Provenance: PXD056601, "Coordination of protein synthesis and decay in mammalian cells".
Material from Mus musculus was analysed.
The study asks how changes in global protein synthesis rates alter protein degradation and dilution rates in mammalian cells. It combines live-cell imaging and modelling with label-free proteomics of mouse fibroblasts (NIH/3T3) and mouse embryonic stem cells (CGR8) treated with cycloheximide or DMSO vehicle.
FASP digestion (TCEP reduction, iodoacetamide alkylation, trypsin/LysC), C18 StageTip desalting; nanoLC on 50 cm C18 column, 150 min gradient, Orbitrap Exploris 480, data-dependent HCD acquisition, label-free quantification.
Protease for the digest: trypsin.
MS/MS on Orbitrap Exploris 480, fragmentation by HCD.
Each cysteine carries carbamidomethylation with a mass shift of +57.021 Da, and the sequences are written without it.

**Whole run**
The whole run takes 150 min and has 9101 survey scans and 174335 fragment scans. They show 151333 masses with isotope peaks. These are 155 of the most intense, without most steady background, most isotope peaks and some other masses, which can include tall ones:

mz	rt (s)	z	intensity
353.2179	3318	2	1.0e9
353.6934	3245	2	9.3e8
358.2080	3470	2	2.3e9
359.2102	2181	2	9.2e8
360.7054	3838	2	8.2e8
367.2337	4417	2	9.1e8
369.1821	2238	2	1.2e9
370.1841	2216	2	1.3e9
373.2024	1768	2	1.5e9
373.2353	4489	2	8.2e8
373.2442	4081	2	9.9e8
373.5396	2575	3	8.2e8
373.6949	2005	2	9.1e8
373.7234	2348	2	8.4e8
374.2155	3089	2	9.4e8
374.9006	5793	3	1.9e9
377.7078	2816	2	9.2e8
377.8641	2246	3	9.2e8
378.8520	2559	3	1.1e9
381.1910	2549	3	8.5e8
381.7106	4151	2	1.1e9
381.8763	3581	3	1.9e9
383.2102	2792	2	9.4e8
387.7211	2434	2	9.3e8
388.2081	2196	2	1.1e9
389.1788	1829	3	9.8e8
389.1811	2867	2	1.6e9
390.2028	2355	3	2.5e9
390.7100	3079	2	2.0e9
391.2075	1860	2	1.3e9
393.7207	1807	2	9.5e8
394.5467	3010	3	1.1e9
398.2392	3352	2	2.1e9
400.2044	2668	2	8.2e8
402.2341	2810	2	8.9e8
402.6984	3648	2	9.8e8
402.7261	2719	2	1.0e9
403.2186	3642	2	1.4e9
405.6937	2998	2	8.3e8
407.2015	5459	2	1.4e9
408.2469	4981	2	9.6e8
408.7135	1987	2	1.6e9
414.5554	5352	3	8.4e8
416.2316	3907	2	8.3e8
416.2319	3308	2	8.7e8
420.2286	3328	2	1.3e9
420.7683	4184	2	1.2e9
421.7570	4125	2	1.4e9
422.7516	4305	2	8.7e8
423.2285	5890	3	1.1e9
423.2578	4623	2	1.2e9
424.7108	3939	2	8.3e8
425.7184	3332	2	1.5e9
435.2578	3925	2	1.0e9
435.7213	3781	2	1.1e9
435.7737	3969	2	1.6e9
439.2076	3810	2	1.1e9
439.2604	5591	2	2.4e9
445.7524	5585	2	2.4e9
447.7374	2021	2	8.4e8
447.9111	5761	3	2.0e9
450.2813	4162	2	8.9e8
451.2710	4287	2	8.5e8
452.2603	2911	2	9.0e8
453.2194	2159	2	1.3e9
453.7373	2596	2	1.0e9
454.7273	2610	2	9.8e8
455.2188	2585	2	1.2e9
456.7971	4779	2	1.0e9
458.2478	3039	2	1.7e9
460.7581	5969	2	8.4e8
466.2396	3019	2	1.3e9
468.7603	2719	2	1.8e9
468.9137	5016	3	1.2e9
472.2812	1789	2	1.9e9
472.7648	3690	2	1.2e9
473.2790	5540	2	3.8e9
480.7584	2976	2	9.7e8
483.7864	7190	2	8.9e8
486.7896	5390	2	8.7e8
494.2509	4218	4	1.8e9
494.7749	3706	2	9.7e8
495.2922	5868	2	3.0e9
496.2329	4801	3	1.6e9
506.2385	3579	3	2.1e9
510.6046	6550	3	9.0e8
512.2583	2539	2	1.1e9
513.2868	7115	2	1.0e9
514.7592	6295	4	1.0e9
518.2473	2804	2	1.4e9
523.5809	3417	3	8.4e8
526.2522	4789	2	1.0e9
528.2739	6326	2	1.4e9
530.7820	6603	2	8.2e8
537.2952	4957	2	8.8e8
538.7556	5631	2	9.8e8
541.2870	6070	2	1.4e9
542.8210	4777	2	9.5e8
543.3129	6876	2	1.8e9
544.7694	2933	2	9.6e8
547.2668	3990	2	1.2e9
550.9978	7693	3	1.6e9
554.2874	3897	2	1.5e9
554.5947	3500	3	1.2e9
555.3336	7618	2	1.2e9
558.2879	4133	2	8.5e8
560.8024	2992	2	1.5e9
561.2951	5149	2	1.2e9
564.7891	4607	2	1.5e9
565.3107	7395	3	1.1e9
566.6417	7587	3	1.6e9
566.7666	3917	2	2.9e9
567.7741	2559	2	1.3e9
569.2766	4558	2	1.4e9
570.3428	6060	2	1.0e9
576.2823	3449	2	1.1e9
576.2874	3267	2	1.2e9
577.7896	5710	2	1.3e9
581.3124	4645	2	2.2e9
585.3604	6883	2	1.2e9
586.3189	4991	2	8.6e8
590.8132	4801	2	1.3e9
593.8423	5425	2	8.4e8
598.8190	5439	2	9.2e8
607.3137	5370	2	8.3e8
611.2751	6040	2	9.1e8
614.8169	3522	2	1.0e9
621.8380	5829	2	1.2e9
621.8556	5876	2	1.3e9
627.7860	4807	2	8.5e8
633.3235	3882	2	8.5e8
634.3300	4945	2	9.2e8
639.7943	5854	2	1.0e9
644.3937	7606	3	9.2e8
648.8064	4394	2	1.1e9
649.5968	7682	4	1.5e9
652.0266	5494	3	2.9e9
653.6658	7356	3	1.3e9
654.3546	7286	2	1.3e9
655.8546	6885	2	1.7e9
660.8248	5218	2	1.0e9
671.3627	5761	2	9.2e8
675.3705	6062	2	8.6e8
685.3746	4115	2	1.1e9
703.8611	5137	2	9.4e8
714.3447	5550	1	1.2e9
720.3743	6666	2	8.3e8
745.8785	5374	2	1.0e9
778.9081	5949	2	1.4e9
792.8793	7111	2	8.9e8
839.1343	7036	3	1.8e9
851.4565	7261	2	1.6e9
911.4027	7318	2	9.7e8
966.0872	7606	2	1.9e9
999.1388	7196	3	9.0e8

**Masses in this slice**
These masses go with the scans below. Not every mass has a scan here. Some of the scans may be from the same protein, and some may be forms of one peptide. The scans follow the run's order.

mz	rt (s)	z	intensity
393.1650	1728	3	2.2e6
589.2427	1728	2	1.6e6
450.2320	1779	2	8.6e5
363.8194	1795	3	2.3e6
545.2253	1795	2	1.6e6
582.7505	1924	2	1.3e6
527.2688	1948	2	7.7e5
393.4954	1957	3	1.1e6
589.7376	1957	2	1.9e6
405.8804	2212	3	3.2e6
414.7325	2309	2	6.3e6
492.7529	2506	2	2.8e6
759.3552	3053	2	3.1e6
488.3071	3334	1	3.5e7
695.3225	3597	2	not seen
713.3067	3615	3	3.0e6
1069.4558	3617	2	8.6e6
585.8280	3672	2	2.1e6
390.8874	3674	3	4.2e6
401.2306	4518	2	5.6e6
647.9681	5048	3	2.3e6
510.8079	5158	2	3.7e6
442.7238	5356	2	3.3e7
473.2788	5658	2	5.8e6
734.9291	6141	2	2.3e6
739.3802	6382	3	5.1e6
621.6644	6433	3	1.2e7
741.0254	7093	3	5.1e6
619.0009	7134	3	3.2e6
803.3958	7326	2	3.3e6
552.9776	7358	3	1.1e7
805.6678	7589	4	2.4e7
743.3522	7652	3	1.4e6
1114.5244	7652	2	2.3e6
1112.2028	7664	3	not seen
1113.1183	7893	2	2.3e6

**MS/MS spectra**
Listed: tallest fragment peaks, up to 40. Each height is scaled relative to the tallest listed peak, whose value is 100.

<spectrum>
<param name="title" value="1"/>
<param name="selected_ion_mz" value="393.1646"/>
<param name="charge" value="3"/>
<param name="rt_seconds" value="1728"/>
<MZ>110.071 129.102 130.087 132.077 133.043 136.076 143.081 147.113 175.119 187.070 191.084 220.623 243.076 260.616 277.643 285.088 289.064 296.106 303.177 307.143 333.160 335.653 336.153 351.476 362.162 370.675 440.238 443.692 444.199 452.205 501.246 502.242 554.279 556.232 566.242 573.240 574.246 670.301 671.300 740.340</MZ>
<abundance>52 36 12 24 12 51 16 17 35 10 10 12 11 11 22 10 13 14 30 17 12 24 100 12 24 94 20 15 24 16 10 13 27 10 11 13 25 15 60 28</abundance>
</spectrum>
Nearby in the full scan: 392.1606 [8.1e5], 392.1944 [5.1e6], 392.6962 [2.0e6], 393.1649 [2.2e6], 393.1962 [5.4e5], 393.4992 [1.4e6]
Identified fragments:
370.675,y6(2+)
110.071,imm(H)
136.076,imm(Y)
175.119,y1
303.177,y2
740.340,y6
554.279,y4
362.162,y6-NH3(2+)
277.643,y4(2+)
440.238,y3
452.205,y7(2+)
443.692,y7-NH3(2+)
220.623,y3(2+)
333.160,y5-H2O(2+)
133.043,imm(C(cam))
187.070,int. GE
Rank 1: NCYGENHQR
Confidence: 99%
From: NEDD8 ultimate buster 1 (Nub1, P54729)

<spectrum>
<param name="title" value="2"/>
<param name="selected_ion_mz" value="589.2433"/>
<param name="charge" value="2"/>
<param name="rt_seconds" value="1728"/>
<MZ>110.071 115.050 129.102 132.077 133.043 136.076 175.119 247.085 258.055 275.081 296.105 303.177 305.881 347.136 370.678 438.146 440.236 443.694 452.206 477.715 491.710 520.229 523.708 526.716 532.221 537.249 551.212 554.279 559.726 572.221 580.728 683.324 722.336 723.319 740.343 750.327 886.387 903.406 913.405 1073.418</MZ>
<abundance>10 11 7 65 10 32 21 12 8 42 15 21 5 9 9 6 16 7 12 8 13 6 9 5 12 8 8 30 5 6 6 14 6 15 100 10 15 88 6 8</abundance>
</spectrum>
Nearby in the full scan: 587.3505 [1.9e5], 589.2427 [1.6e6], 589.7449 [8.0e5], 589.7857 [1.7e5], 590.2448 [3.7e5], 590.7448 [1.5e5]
The same neutral mass as scan 1, in a different charge state and at about the same time. The peaks in common include that scan's y1, y2, y3, y4, y6, y6(2+) and y7(2+).
Identified fragments:
740.343,y6
903.406,y7
275.081,b2
136.076,imm(Y)
554.279,y4
303.177,y2
175.119,y1
440.236,y3
886.387,y7-NH3
723.319,y6-NH3
683.324,y5
452.206,y7(2+)
247.085,a2
532.221,y8(2+)
110.071,imm(H)
133.043,imm(C(cam))
523.708,y8-NH3(2+)
370.678,y6(2+)
537.249,y4-NH3
258.055,b2-NH3
443.694,y7-NH3(2+)
722.336,y6-H2O
438.146,b3
580.728,parent-NH3(2+)
Rank 1: NCYGENHQR
Confidence: 99%
From: NEDD8 ultimate buster 1 (Nub1, P54729)

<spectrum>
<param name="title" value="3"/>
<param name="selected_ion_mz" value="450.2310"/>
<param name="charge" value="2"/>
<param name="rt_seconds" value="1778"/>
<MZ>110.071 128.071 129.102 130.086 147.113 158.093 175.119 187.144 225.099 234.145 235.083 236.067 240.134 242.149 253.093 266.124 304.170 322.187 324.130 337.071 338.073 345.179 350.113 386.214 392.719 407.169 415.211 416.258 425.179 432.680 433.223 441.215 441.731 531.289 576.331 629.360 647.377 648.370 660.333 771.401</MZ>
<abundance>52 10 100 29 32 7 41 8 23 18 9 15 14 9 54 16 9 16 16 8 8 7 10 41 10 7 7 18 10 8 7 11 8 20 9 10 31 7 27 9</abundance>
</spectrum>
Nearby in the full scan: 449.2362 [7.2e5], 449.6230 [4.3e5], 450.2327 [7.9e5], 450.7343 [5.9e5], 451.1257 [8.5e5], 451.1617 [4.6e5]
Identified fragments:
129.102,y1-H2O
253.093,b2
110.071,imm(H)
147.113,y1
647.377,y6
130.086,y1-NH3
225.099,a2
234.145,y2
324.130,b3
392.719,y7(2+)
629.360,y6-H2O
425.179,b4
242.149,int. LQ
576.331,y5
235.083,b2-H2O
407.169,b4-H2O
345.179,y3-NH3
Rank 1: DHATLQSK
Confidence: 99%
From: Proliferation marker protein Ki-67 (Mki67, E9PVX6)

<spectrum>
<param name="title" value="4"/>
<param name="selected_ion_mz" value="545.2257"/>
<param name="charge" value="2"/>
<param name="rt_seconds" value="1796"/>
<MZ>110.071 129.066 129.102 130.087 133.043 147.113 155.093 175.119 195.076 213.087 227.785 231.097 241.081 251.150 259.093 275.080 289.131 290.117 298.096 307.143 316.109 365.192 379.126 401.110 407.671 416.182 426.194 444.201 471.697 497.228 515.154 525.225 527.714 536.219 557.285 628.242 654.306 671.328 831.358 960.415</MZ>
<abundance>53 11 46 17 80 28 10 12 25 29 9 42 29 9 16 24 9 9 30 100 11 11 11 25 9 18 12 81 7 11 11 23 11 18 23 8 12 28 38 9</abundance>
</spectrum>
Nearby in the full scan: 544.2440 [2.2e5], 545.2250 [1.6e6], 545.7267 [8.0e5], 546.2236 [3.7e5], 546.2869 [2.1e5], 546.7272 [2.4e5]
Identified fragments:
307.143,y2
444.201,y3
133.043,imm(C(cam))
110.071,imm(H)
129.102,y1-H2O
231.097,a2
831.358,y6
298.096,int. HC
241.081,b2-H2O
671.328,y5
147.113,y1
401.110,b3-H2O
275.080,int. CN
525.225,int. CNIH
557.285,y4
416.182,y6(2+)
536.219,parent-H2O(2+)
130.087,y1-NH3
259.093,b2
654.306,y5-NH3
426.194,y3-H2O
365.192,int. NIH
515.154,b4-H2O
289.131,y2-H2O
407.671,y6-NH3(2+)
251.150,int. IH
290.117,y2-NH3
628.242,b5-H2O
471.697,y7-H2O(2+)
Rank 1: EECNIHCK
Confidence: 99%
From: Activity-dependent neuroprotector homeobox protein (Adnp, Q9Z103)

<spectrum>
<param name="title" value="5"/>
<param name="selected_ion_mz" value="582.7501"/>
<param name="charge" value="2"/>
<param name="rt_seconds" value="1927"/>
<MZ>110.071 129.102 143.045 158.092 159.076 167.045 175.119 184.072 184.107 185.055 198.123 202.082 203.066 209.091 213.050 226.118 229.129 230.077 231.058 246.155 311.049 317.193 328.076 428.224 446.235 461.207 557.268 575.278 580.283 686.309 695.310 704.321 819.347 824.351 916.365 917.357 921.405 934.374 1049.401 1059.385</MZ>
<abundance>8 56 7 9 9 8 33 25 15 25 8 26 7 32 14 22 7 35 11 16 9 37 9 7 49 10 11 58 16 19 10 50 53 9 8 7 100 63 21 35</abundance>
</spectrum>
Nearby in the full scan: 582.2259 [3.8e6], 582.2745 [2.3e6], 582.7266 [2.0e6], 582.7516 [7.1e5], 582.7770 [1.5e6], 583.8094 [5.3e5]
Identified fragments:
921.405,y8
129.102,y1-H2O
461.207,y8(2+)
159.076,a2
Rank 1: GEGDCNAVQSK
Confidence: 60%
From: S-adenosyl-L-methionine-dependent tRNA 4-demethylwyosine synthase TYW1 (Tyw1, Q8BJM7), if the peptide is right
Another precursor seems to contribute: NDDDEEEAAR/2 at m/z 582.23, with y1 175.119, b2 230.077, y2 246.155, y3 317.193, y4 446.235, y5 575.278, y6 704.321, y7 819.347, y8 934.374, y9 1049.401

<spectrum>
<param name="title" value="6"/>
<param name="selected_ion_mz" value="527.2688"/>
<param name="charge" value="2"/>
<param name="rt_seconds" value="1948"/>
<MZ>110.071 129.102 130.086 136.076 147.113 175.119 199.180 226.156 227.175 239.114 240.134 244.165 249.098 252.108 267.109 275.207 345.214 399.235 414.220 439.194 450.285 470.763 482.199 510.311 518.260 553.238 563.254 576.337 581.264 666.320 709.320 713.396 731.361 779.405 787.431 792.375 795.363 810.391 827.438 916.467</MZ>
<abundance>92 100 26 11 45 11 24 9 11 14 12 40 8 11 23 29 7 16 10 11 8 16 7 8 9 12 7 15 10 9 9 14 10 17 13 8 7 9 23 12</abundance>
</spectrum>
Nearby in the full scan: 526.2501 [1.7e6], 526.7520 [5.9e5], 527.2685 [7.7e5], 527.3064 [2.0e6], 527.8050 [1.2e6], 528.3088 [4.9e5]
Identified fragments:
129.102,y1-H2O
110.071,imm(H)
147.113,y1
244.165,y2
130.086,y1-NH3
267.109,b2
239.114,a2
787.431,y7
916.467,y8
581.264,b5
709.320,b6
518.260,parent-H2O(2+)
226.156,y2-H2O
249.098,b2-H2O
792.375,b7-H2O
482.199,b4
563.254,b5-H2O
345.214,y3
Rank 1: HENTVQTPK
Confidence: 99%
From: Proliferation marker protein Ki-67 (Mki67, E9PVX6)
Another precursor seems to contribute: ILNHSVDKK/2 at m/z 527.31, with b2 227.175, y2 275.207, y5 576.337, y6 713.396, b7 779.405, y7 827.438

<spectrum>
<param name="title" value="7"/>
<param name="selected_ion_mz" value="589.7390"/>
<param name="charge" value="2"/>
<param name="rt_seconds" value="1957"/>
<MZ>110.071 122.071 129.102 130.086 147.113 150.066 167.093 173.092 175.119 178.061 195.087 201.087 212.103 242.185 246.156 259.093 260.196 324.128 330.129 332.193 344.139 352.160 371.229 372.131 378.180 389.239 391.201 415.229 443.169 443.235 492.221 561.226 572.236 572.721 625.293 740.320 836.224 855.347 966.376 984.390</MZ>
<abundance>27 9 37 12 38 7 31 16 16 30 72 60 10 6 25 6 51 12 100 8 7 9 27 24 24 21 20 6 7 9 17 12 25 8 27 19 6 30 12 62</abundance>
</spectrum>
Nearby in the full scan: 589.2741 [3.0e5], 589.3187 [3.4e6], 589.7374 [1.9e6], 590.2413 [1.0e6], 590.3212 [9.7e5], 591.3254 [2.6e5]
Identified fragments:
195.087,b2
984.390,y8
167.093,a2
855.347,y7
110.071,imm(H)
625.293,y5
246.156,y2
740.320,y6
175.119,y1
966.376,y8-H2O
324.128,b3
561.226,y9(2+)
Rank 1: GHEDDSYEAR
Confidence: 99%
From: Activity-dependent neuroprotector homeobox protein (Adnp, Q9Z103)

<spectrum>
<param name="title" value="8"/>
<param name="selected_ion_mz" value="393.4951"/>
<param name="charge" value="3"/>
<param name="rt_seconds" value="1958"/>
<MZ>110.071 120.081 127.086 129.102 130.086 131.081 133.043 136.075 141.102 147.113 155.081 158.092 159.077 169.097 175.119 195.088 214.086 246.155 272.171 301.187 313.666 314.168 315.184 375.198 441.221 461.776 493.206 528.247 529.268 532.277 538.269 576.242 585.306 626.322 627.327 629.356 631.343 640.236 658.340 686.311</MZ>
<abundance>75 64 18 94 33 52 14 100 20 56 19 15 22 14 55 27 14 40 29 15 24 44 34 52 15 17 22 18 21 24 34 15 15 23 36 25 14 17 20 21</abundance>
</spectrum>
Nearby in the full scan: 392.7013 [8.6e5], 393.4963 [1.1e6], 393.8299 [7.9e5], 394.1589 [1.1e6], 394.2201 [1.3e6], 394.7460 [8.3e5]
The same neutral mass as scan 7, at another charge and at about the same time. Recurring here: scan 7's b2, y1 and y2.
Identified fragments:
136.075,imm(Y)
110.071,imm(H)
175.119,y1
375.198,y3
246.155,y2
538.269,y4
195.088,b2
158.092,y1-NH3
Rank 1: GHEDDSYEAR
Confidence: 99%
From: Activity-dependent neuroprotector homeobox protein (Adnp, Q9Z103)

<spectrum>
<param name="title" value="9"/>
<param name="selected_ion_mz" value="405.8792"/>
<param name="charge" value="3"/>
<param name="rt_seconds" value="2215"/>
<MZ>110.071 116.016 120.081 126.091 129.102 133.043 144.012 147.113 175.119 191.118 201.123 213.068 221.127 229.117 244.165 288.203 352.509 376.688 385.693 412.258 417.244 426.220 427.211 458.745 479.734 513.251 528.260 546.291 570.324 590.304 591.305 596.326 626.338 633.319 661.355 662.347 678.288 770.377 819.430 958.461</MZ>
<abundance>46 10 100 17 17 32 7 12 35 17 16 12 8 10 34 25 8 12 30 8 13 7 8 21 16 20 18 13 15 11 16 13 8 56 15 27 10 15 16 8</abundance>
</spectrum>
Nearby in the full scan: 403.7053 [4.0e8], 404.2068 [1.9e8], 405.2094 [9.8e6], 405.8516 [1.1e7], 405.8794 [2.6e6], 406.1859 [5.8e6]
Identified fragments:
175.119,y1
458.745,y8(2+)
201.123,a2
819.430,y7
661.355,y5
229.117,b2
Rank 1: VEAPSAETQKR
Confidence: 90%
From: Proliferation marker protein Ki-67 (Mki67, E9PVX6)
Another precursor seems to contribute: CPSTHSEELR/3 at m/z 405.85, with y2 288.203, y3 417.244, y4 546.291, y5 633.319, y6 770.377, y8 958.461

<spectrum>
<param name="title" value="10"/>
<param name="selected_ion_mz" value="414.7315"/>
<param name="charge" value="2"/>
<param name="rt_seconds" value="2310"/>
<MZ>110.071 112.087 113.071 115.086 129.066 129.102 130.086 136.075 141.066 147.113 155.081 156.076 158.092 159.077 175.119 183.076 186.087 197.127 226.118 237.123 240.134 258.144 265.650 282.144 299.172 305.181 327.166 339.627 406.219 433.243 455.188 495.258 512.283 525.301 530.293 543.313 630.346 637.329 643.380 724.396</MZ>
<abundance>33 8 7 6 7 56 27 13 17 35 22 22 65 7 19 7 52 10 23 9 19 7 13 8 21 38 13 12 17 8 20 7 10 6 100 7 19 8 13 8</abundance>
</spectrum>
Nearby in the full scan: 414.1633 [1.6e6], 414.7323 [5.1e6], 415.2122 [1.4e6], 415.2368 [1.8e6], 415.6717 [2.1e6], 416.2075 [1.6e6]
Identified fragments:
530.293,y5
158.092,a2
129.102,y1-H2O
186.087,b2
305.181,y3
147.113,y1
130.086,y1-NH3
226.118,int. PQ
299.172,b3
406.219,parent-NH3(2+)
141.066,int. TG-H2O
327.166,int. PQT
643.380,y6
265.650,y5(2+)
512.283,y5-H2O
282.144,b3-NH3
433.243,y4
159.077,int. TG
Rank 1: NAIPQTGK
Confidence: 99%
From: Nuclear transcription factor Y subunit beta (Nfyb, P63139)

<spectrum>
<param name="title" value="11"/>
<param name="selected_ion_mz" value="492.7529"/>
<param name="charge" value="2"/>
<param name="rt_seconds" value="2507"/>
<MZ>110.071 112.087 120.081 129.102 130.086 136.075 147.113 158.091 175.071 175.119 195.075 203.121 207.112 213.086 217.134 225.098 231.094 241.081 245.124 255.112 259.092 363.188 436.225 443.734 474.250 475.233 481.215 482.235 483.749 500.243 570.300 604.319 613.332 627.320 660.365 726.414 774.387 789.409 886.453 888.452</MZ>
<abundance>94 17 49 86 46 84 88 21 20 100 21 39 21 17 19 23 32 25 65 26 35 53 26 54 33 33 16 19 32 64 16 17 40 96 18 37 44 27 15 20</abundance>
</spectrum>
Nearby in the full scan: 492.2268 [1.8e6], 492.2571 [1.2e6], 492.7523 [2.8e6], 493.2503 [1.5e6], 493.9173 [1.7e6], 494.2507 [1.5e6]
Identified fragments:
110.071,imm(H)
147.113,y1
129.102,y1-H2O
500.243,y4
363.188,y3
130.086,y1-NH3
613.332,y5
726.414,y6
259.092,b2
483.749,parent-H2O(2+)
241.081,b2-H2O
482.235,y4-H2O
Rank 1: EELLHSEK
Confidence: 99%
From: Probable ATP-dependent RNA helicase DDX56 (Ddx56, Q9D0R4)

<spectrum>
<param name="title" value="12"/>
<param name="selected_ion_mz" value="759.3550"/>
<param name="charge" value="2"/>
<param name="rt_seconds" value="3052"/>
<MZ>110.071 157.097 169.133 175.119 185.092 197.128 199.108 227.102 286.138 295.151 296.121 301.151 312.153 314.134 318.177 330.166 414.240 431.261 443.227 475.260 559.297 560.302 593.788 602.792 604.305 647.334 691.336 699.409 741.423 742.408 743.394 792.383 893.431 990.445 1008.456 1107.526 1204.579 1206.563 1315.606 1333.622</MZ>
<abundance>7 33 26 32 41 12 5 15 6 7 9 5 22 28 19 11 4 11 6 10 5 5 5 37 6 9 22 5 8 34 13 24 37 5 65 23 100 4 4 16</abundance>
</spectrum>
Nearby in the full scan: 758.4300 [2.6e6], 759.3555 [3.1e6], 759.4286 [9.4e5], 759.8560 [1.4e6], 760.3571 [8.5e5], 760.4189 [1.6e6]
Identified fragments:
1204.579,y11
1008.456,y9
185.092,b2
602.792,y11(2+)
893.431,y8
157.097,a2
175.119,y1
314.134,b3
169.133,int. PV-CO
792.383,y7
1107.526,y10
691.336,y6
312.153,int. PVD
1333.622,y12
227.102,int. PE
197.128,int. PV
475.260,y4
296.121,b3-H2O
604.305,y5
286.138,a3
593.788,y11-H2O(2+)
199.108,int. PE-CO
301.151,int. TQA
990.445,y9-H2O
1315.606,y12-H2O
Rank 1: SPEPVDTTSETQAR
Confidence: 99%
From: Proliferation marker protein Ki-67 (Mki67, E9PVX6)

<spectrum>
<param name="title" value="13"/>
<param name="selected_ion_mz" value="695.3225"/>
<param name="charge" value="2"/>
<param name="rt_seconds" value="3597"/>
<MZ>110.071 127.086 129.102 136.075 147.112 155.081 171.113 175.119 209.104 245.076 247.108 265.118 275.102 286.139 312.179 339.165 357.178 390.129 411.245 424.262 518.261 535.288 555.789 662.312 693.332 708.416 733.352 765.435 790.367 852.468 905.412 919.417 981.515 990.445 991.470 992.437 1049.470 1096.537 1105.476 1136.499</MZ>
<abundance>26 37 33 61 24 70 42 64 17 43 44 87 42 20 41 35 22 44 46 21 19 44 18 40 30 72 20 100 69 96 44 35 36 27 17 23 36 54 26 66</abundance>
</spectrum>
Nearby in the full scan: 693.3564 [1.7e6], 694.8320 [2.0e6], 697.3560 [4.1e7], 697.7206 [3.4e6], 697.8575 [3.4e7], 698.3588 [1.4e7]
Identified fragments:
155.081,b2
1136.499,y11
175.119,y1
905.412,y8
127.086,a2
1049.470,y10
693.332,y6
992.437,y9
Rank 1: GPVSGSPDSMNVSR
Confidence: 99%
From: Inhibitor of nuclear factor kappa-B kinase subunit beta (Ikbkb, O88351)

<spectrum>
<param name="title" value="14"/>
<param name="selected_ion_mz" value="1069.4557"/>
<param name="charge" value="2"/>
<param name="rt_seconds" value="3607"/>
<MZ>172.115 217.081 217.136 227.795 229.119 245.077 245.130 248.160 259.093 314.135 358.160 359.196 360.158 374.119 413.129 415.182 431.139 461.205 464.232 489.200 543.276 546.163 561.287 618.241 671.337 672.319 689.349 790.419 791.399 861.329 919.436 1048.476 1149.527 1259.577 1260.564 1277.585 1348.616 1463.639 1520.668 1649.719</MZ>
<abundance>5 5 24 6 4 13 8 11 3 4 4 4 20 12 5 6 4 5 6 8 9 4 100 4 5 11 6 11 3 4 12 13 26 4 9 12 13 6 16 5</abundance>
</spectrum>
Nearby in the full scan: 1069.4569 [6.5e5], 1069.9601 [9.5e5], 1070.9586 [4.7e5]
Identified fragments:
561.287,y5
1149.527,y10
217.136,a2
360.158,b3
1520.668,y14
1348.616,y12
245.077,int. DE
1048.476,y9
919.436,y8
1277.585,y11
374.119,int. DEE
248.160,y2
672.319,y6-NH3
543.276,y5-H2O
1260.564,y11-NH3
489.200,b4
245.130,b2
689.349,y6
415.182,int. PSET
1463.639,y13
464.232,y4
1649.719,y15
461.205,a4
671.337,y6-H2O
217.081,int. SE
358.160,int. LDE
359.196,y3-H2O
861.329,b8
314.135,int. PSE
618.241,b5
431.139,int. DEEG
1259.577,y11-H2O
229.119,int. LD
259.093,int. EE
Rank 1: MLDEEGDAQTEETQPSETK
Confidence: 99%
From: Eukaryotic translation initiation factor 2 subunit 2 (Eif2s2, Q99L45)

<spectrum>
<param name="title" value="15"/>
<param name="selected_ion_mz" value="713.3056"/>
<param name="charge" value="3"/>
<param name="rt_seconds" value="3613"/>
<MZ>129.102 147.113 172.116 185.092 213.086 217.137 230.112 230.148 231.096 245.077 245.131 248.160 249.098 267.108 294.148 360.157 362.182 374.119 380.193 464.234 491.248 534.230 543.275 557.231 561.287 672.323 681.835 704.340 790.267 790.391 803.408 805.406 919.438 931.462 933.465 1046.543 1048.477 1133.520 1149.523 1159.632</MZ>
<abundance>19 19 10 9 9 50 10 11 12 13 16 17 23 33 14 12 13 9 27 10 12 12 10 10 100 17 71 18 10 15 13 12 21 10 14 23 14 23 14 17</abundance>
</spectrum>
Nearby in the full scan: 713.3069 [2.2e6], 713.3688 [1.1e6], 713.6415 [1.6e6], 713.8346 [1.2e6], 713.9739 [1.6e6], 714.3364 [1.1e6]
Same neutral mass as scan 14, in a different charge state and at about the same time. The peaks in common include scan 14's b2, b3, y2, y4, y5, y8, y9 and y10.
Identified fragments:
561.287,y5
217.137,a2
919.438,y8
129.102,y1-H2O
147.113,y1
672.323,y6-NH3
248.160,y2
245.131,b2
790.391,y7
1048.477,y9
1149.523,y10
245.077,int. DE
231.096,int. TE
360.157,b3
230.148,y2-H2O
543.275,y5-H2O
464.234,y4
230.112,int. QT
374.119,int. DEE
213.086,int. TE-H2O
185.092,int. PS
Rank 1: MLDEEGDAQTEETQPSETK
Confidence: 99%
From: Eukaryotic translation initiation factor 2 subunit 2 (Eif2s2, Q99L45)

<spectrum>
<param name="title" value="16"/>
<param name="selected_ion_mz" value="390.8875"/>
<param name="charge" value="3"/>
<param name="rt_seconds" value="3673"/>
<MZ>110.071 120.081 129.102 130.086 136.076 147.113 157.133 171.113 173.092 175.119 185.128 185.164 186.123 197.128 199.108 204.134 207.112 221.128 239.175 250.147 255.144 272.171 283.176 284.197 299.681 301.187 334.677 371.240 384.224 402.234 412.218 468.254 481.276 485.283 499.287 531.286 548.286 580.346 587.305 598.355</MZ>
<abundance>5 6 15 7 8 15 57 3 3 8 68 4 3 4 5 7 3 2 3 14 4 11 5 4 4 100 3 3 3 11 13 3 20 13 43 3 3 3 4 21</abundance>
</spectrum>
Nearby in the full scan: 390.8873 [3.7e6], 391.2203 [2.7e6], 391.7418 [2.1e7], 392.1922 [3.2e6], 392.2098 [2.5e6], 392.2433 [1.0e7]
Identified fragments:
485.283,y4
272.171,y2
175.119,y1
255.144,y2-NH3
587.305,b5
468.254,y4-NH3
186.123,y3(2+)
371.240,y3
Rank 1: KLDTEVNVPR
Confidence: 90%
From: Proliferation marker protein Ki-67 (Mki67, E9PVX6)
Another precursor seems to contribute: ALVPTPGK/2 at m/z 391.74, with y1 147.113, b2 185.128, y2 204.134, b3 284.197, y3 301.187, y4 402.234, y5 499.287, y6 598.355

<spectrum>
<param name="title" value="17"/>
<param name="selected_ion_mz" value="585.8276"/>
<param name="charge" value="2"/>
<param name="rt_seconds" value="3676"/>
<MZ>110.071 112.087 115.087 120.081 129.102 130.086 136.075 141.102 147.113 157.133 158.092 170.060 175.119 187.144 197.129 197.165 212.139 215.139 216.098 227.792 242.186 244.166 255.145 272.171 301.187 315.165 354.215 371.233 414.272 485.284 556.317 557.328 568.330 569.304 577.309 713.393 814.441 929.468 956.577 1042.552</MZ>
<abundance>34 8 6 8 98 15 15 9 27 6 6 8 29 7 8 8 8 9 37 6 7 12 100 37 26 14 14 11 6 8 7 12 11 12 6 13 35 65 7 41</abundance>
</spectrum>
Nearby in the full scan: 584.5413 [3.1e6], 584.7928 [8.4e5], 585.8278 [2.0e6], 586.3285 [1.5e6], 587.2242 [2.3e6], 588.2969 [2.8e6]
The same neutral mass as scan 16, at another charge and at about the same time. Shared peaks include that scan's y1, y2 and y4.
Identified fragments:
255.145,y2-NH3
929.468,y8
1042.552,y9
272.171,y2
814.441,y7
175.119,y1
354.215,y3-NH3
713.393,y6
485.284,y4
112.087,imm(R-NH3)
197.129,int. VP
242.186,b2
158.092,y1-NH3
577.309,parent-NH3(2+)
Rank 1: KLDTEVNVPR
Confidence: 99%
From: Proliferation marker protein Ki-67 (Mki67, E9PVX6)

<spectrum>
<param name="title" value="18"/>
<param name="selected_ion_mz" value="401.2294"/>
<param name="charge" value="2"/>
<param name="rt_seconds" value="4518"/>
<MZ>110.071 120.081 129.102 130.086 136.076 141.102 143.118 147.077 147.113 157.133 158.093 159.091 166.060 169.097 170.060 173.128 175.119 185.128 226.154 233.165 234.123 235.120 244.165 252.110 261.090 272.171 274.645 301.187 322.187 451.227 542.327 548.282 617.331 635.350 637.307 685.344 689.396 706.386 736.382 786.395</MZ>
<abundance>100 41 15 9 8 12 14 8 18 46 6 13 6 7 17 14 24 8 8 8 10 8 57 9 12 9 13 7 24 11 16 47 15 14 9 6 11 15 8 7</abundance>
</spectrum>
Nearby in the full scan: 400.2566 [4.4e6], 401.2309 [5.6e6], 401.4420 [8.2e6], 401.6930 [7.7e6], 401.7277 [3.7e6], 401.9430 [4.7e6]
Identified fragments:
244.165,y2
157.133,a2
147.113,y1
617.331,y5
129.102,y1-H2O
130.086,y1-NH3
226.154,y2-H2O
185.128,b2
Rank 1: AIMEIPK
Confidence: 98%
From: Proliferation marker protein Ki-67 (Mki67, E9PVX6)

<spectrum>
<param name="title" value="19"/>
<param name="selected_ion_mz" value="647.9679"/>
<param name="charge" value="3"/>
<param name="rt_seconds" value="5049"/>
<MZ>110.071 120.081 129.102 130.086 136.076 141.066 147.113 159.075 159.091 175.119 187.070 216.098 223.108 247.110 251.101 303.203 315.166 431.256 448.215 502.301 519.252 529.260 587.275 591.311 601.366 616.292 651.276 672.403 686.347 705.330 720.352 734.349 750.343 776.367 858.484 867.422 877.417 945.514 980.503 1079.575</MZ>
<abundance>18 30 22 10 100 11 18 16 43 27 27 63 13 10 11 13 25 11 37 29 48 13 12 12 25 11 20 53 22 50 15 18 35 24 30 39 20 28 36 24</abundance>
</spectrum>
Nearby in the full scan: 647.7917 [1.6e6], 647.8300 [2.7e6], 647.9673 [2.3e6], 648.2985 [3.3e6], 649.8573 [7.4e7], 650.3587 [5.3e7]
Identified fragments:
216.098,y4-NH3(2+)
705.330,y6
519.252,y5
159.091,imm(W)
448.215,y4
120.081,imm(F)
175.119,y1
776.367,y7
877.417,y8
529.260,b5
616.292,b6
Rank 1: KDDGISFSSQTAWAGSER
Confidence: 90%
From: Eukaryotic translation initiation factor 2 subunit 2 (Eif2s2, Q99L45)
Another precursor seems to contribute: GEYSWAVAQGVK/2 at m/z 647.83, with y1 147.113, b2 187.070, y3 303.203, y5 502.301, y6 601.366, y7 672.403, y8 858.484, y9 945.514

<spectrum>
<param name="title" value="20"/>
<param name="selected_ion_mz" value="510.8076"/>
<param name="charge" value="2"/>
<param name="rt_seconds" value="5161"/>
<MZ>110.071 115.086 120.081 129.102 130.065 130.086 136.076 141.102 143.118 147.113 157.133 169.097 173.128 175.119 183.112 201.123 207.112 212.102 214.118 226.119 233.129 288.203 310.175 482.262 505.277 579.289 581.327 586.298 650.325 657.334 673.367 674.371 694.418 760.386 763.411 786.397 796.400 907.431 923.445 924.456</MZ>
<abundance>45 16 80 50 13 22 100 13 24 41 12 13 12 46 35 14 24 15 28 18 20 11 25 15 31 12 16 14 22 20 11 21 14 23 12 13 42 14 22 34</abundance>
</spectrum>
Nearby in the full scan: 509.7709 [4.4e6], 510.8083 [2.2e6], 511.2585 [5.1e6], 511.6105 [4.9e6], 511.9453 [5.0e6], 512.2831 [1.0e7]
Identified fragments:
136.076,imm(Y)
129.102,y1-H2O
147.113,y1
214.118,b2
310.175,b3-NH3
130.086,y1-NH3
581.327,y5
482.262,y4
694.418,y6
Rank 1: VNIIVYATK
Confidence: 99%
From: Proliferation marker protein Ki-67 (Mki67, E9PVX6)
Another precursor seems to contribute: HADVGVALLANAPER/3 at m/z 511.61, with y1 175.119, b6 579.289, y5 586.298, b7 650.325, y6 657.334, b8 763.411

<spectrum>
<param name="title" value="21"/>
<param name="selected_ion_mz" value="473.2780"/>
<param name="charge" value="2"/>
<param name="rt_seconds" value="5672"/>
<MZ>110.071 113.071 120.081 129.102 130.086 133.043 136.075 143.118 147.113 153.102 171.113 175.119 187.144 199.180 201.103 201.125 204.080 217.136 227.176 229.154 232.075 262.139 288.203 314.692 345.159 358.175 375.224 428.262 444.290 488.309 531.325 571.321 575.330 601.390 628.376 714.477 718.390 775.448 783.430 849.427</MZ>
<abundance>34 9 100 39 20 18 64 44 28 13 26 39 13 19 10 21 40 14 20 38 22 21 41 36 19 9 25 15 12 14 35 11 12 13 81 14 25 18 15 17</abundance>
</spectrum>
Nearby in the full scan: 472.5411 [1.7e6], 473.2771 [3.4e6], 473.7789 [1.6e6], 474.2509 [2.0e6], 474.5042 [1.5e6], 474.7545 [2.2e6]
Identified fragments:
204.080,a2
129.102,y1-H2O
147.113,y1
375.224,y3
232.075,b2
262.139,y2
130.086,y1-NH3
345.159,b3
133.043,a1
488.309,y4
714.477,y6
601.390,y5
571.321,b5
Rank 1: CALLILDK
Confidence: 90%
From: Serine/threonine-protein phosphatase 6 regulatory ankyrin repeat subunit B (Ankrd44, B2RXR6)

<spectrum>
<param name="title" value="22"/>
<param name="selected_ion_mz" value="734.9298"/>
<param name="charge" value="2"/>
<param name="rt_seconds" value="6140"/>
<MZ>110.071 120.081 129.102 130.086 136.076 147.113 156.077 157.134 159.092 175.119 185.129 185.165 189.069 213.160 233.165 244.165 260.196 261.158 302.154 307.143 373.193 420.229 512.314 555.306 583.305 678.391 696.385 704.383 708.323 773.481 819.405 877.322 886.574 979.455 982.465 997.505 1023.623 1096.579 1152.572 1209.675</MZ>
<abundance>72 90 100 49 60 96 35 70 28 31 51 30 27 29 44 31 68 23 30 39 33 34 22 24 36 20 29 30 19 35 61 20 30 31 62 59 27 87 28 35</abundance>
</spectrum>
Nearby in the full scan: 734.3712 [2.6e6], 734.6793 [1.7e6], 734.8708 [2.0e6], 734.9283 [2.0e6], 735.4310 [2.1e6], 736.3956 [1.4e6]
Identified fragments:
129.102,y1-H2O
147.113,y1
120.081,imm(F)
1096.579,b10
110.071,imm(H)
157.134,int. LA-CO
260.196,y2
997.505,b9
185.129,int. LA
130.086,y1-NH3
233.165,a2
583.305,b5
773.481,y7
1209.675,b11
185.165,int. VI-CO
886.574,y8
213.160,int. VI
696.385,b6
1023.623,y9
555.306,a5
261.158,b2
512.314,y9(2+)
678.391,y12(2+)
Rank 1: LFGQHLATEVILK
Confidence: 99%
From: Torsin-1B (Tor1b, Q9ER41)

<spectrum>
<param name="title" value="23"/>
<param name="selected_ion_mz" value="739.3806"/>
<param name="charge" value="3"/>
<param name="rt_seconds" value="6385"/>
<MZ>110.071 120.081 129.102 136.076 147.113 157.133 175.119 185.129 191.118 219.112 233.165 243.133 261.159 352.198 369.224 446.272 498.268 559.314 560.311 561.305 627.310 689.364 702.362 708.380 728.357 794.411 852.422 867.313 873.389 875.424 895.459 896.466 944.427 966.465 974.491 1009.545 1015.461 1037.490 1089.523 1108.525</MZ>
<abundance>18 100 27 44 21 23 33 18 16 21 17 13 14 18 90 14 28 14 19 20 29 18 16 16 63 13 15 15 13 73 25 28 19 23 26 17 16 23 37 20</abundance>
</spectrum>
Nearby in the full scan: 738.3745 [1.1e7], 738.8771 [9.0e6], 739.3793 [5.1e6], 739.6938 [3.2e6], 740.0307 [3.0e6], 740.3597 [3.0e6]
Identified fragments:
627.310,b10(2+)
498.268,b8(2+)
129.102,y1-H2O
147.113,y1
110.071,imm(H)
852.422,y14-H2O(2+)
261.159,y2
Rank 1: DHKLIQLM[Oxidation]EEIMAEKENK selected as M+1
Confidence: 35%
Also possible: DNDPPIAVAKIDATSASMLASK selected as M+1 (confidence 5%)
More than one peptide fits the precursor and some of the fragments.
From: Probable ATP-dependent RNA helicase DDX17 (Ddx17, Q501J6), if the peptide is right

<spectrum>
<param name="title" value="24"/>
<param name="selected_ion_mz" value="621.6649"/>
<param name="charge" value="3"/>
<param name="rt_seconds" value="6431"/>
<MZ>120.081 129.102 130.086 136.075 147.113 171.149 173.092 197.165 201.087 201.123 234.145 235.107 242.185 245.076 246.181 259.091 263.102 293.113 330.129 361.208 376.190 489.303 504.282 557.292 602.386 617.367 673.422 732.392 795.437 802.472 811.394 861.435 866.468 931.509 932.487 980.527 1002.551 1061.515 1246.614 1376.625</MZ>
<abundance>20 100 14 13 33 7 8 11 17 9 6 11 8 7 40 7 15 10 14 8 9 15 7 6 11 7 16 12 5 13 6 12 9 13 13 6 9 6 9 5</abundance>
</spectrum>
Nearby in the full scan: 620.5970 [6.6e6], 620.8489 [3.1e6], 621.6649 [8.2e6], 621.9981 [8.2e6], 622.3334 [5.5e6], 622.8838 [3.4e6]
Identified fragments:
129.102,y1-H2O
246.181,y2
147.113,y1
120.081,imm(F)
201.087,int. EA
673.422,y6
263.102,int. FD
489.303,y4
130.086,y1-NH3
330.129,int. EAE
802.472,y7
931.509,y8
732.392,b6
861.435,b7
235.107,int. FD-CO
602.386,y5
1246.614,y11
1002.551,y9
361.208,y3
242.185,b2
173.092,int. EA-CO
504.282,b4
245.076,int. DE
617.367,b5
259.091,int. EE
811.394,y14(2+)
557.292,y10-H2O(2+)
1061.515,b9
Rank 1: KIFDIDEAEEAIKDVK
Confidence: 99%
From: Eukaryotic translation initiation factor 2 subunit 2 (Eif2s2, Q99L45)

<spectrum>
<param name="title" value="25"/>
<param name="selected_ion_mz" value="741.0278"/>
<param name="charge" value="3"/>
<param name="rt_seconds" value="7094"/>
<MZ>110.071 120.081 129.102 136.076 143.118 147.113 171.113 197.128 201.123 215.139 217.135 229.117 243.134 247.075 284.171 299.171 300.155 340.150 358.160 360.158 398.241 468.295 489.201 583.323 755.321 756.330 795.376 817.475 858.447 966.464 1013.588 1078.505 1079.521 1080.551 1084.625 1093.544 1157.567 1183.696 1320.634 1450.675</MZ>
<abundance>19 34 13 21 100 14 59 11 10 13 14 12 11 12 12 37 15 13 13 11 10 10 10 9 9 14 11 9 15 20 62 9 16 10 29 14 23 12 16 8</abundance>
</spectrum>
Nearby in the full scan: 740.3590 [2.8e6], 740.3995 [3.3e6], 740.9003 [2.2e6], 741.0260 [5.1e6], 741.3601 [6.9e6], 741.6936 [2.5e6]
Identified fragments:
143.118,a2
171.113,b2
120.081,imm(F)
1157.567,y10
136.076,imm(Y)
110.071,imm(H)
1320.634,y11
300.155,b3
858.447,y7
147.113,y1
358.160,int. ELD
129.102,y1-H2O
340.150,int. ELD-H2O
215.139,int. EL-CO
284.171,y2
229.117,int. VE
247.075,int. DM
243.134,int. EL
360.158,int. LDM
489.201,int. ELDM
201.123,int. VE-CO
468.295,y4
583.323,y5
Rank 1: AVELDMLEYGNQFQDALHK
Confidence: 99%
From: Glutaredoxin-2, mitochondrial (Glrx2, Q923X4)
Another precursor seems to contribute: GLQVAPVLLSDELK/2 at m/z 741.43, with b3 299.171, b4 398.241, y9 1013.588, y10 1084.625, y11 1183.696

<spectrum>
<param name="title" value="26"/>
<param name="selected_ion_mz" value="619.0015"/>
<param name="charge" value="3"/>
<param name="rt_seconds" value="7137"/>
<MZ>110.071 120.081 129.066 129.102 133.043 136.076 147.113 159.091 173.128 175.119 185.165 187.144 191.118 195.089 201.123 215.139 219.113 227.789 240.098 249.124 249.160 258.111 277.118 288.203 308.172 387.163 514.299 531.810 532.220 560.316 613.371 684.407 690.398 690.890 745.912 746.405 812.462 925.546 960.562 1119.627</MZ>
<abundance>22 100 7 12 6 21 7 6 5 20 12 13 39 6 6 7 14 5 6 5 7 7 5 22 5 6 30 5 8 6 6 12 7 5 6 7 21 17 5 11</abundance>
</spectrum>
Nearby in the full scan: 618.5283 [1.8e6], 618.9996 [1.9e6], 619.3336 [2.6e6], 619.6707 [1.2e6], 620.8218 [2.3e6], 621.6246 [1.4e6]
Identified fragments:
120.081,imm(F)
191.118,a2
514.299,y4
288.203,y2
110.071,imm(H)
812.462,y7
175.119,y1
925.546,y8
219.113,b2
684.407,y6
1119.627,y10
258.111,int. EQ
690.398,y12(2+)
240.098,int. EQ-H2O
195.089,int. GH
745.912,y13-NH3(2+)
613.371,y5
560.316,y10(2+)
277.118,int. FE
531.810,y9(2+)
249.124,int. FE-CO
308.172,int. LGH
Rank 1: AFEQFLGHLQAVPELR
Confidence: 99%
From: Sorting nexin-21 (Snx21, Q3UR97)

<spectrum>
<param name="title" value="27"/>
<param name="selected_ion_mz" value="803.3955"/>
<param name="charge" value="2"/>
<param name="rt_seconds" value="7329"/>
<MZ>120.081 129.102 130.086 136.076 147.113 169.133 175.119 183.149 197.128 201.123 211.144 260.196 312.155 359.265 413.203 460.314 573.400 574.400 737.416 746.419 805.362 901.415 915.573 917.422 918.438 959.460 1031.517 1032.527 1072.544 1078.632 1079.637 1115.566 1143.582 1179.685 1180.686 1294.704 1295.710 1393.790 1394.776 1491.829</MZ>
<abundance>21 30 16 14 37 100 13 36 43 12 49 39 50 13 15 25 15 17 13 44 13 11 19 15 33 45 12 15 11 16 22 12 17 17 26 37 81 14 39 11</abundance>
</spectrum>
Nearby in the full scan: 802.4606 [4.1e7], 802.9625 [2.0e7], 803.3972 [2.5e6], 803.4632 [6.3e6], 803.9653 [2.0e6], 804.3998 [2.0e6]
Identified fragments:
959.460,y8
1143.582,y10
136.076,imm(Y)
175.119,y1
1072.544,y9
Rank 1: EYGIALPCLLDADR
Confidence: 65%
Also possible: VECKGPLSCDSILK (confidence 15%)
More than one peptide fits the precursor and some of the fragments.
From: NEDD8 ultimate buster 1 (Nub1, P54729), if the peptide is right

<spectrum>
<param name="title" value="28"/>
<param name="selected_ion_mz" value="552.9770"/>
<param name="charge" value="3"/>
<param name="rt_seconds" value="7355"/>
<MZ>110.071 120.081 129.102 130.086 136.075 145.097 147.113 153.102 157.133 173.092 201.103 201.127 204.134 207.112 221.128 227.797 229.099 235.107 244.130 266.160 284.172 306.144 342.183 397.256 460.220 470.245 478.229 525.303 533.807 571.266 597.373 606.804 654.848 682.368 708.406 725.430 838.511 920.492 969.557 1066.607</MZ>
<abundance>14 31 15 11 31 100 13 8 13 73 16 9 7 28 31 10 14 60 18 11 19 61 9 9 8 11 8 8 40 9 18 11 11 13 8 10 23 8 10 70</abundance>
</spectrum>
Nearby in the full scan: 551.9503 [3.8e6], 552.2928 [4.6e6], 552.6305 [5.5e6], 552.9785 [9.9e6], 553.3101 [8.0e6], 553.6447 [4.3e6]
Identified fragments:
145.097,a2
173.092,b2
1066.607,y9
306.144,int. AAY
235.107,int. AY
533.807,y9(2+)
136.075,imm(Y)
207.112,int. AY-CO
838.511,y7
284.172,y2
244.130,b3
597.373,y5
201.103,int. PM-CO
129.102,y1-H2O
110.071,imm(H)
229.099,int. PM
147.113,y1
130.086,y1-NH3
266.160,y2-H2O
470.245,int. PMLQ
725.430,y6
969.557,y8
397.256,y3
342.183,int. IPM
708.406,y6-NH3
460.220,b5-H2O
478.229,b5
Rank 1: TAAYAIPMLQSLLHK
Confidence: 99%
From: Probable ATP-dependent RNA helicase DDX56 (Ddx56, Q9D0R4)

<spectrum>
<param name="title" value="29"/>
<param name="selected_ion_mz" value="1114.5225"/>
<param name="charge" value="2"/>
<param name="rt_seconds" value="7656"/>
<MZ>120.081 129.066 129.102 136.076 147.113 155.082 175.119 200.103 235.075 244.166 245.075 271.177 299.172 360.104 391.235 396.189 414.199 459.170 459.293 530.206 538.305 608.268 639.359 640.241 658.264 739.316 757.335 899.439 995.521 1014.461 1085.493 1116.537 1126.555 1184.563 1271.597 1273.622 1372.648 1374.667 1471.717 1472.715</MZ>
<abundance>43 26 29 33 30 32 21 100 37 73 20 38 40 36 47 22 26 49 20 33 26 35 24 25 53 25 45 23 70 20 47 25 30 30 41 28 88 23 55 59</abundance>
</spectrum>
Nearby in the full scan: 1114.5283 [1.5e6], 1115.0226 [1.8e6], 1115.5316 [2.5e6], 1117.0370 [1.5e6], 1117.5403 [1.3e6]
Identified fragments:
200.103,b3
1372.648,y12
244.166,y2
1472.715,y13 isotope
1471.717,y13
658.264,b7
459.170,int. VDED
1085.493,y9
391.235,y3
757.335,b8
120.081,imm(F)
1271.597,y11
299.172,b4
271.177,a4
360.104,int. DED
147.113,y1
1184.563,y10
129.102,y1-H2O
414.199,b5
129.066,b2
538.305,y4
739.316,b8-H2O
639.359,y5
899.439,y7
396.189,b5-H2O
1014.461,y8
245.075,int. DE
Rank 1: GAAVDEDVVTSVADEMTFFPK
Confidence: 99%
From: Torsin-1B (Tor1b, Q9ER41)

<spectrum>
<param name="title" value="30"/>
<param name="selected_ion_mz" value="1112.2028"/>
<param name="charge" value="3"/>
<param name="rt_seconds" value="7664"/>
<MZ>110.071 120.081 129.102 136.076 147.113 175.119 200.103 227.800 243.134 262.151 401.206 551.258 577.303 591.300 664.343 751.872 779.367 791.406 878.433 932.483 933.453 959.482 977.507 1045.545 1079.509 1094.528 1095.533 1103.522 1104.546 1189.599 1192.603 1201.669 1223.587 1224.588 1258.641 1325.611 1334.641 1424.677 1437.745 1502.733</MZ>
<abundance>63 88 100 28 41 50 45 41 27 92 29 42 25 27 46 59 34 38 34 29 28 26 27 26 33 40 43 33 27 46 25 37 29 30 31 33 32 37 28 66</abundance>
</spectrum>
Identified fragments:
129.102,y1-H2O
120.081,imm(F)
1502.733,y15
751.872,y15(2+)
1189.599,y22-H2O(2+)
200.103,b2
147.113,y1
791.406,y7
1325.611,b12-H2O
1334.641,y13
977.507,y9
591.300,y5
Rank 1: AQPLEDLDGFQELFQTPAGANDSVTVEESVK
Confidence: 60%
From: Proliferation marker protein Ki-67 (Mki67, E9PVX6), if the peptide is right

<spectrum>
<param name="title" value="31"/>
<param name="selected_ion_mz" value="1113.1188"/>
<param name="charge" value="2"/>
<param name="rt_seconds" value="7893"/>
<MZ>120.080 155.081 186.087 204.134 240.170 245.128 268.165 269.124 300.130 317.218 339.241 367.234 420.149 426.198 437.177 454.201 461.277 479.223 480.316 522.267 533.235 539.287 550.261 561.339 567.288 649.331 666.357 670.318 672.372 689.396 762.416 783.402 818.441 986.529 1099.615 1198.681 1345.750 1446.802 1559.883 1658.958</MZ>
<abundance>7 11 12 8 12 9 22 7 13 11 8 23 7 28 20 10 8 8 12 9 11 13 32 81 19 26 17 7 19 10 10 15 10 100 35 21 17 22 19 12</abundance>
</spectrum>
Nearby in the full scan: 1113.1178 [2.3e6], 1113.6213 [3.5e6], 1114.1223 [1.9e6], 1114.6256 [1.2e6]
Identified fragments:
986.529,y9
561.339,y5
1099.615,y10
550.261,b6-NH3
426.198,int. PAEQ
649.331,b7-NH3
367.234,int. PGIV
1446.802,y13
268.165,int. PGI
1198.681,y11
437.177,b5-NH3
1559.883,y14
672.372,y6-NH3
567.288,b6
1345.750,y12
666.357,b7
300.130,b3
480.316,int. PGIVL
1658.958,y15
186.087,b2
155.081,int. PG
317.218,y3
454.201,b5
689.396,y6
818.441,y7
762.416,b8-NH3
245.128,int. PF
204.134,y2
461.277,int. VLTF
269.124,int. NPG
670.318,int. PAEQPF
120.080,imm(F)
Rank 1: ANNPGIVLTFVLPAEQPFLGK
Confidence: 98%
From: Probable ATP-dependent RNA helicase DDX56 (Ddx56, Q9D0R4)

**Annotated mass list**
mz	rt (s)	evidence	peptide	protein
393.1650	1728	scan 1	NCYGENHQR	Nub1
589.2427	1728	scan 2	NCYGENHQR	Nub1
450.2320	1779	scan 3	DHATLQSK	Mki67
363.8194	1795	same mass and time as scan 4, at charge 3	EECNIHCK	Adnp
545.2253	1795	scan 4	EECNIHCK	Adnp
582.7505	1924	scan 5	GEGDCNAVQSK (uncertain)	Tyw1, if the peptide is right
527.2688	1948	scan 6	HENTVQTPK	Mki67
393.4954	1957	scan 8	GHEDDSYEAR	Adnp
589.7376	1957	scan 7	GHEDDSYEAR	Adnp
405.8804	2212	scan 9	VEAPSAETQKR	Mki67
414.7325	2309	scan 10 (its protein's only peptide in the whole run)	NAIPQTGK	Nfyb (rests on one peptide)
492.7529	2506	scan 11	EELLHSEK	Ddx56
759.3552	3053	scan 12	SPEPVDTTSETQAR	Mki67
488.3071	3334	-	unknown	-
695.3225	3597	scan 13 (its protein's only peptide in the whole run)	GPVSGSPDSMNVSR	Ikbkb (rests on one peptide)
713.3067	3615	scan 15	MLDEEGDAQTEETQPSETK	Eif2s2
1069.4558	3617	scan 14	MLDEEGDAQTEETQPSETK	Eif2s2
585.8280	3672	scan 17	KLDTEVNVPR	Mki67
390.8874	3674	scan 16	KLDTEVNVPR	Mki67
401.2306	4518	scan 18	AIMEIPK	Mki67
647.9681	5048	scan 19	KDDGISFSSQTAWAGSER	Eif2s2
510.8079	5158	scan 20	VNIIVYATK	Mki67
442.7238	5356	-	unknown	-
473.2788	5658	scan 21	CALLILDK	Ankrd44
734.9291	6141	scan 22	LFGQHLATEVILK	Tor1b
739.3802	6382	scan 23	DHKLIQLM[Oxidation]EEIMAEKENK selected as M+1 (only a guess)	Ddx17, if the peptide is right
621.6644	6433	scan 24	KIFDIDEAEEAIKDVK	Eif2s2
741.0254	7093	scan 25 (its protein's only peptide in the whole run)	AVELDMLEYGNQFQDALHK	Glrx2 (rests on one peptide)
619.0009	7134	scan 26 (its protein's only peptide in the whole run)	AFEQFLGHLQAVPELR	Snx21 (rests on one peptide)
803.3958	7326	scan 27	EYGIALPCLLDADR (uncertain)	Nub1, if the peptide is right
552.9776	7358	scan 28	TAAYAIPMLQSLLHK	Ddx56
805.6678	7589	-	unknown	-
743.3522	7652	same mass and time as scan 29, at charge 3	GAAVDEDVVTSVADEMTFFPK	Tor1b
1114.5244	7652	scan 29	GAAVDEDVVTSVADEMTFFPK	Tor1b
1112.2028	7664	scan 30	AQPLEDLDGFQELFQTPAGANDSVTVEESVK (uncertain)	Mki67, if the peptide is right
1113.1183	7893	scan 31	ANNPGIVLTFVLPAEQPFLGK	Ddx56

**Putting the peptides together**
- Scans 3, 6, 9, 12, 16, 17, 18 and 20: 7 peptides of Proliferation marker protein Ki-67 (Mki67, E9PVX6). These scans cover residues 392-402, 777-785, 946-954, 1640-1646, 2491-2500, 2545-2558 and 2921-2928 of its 3177 residues. Scan 30 may belong here too.
- Scans 4, 7 and 8: 2 peptides of Activity-dependent neuroprotector homeobox protein (Adnp, Q9Z103). These scans cover residues 217-224 and 757-766 of its 1108 residues.
- Scans 11, 28 and 31: 3 peptides of Probable ATP-dependent RNA helicase DDX56 (Ddx56, Q9D0R4). These scans cover residues 58-72, 379-399 and 452-459 of its 546 residues.
- Scans 14, 15, 19 and 24: 3 peptides of Eukaryotic translation initiation factor 2 subunit 2 (Eif2s2, Q99L45). These scans cover residues 24-42, 87-102 and 153-170 of its 331 residues.
- Scans 22 and 29: 2 peptides of Torsin-1B (Tor1b, Q9ER41). These scans cover residues 76-88 and 296-316 of its 336 residues.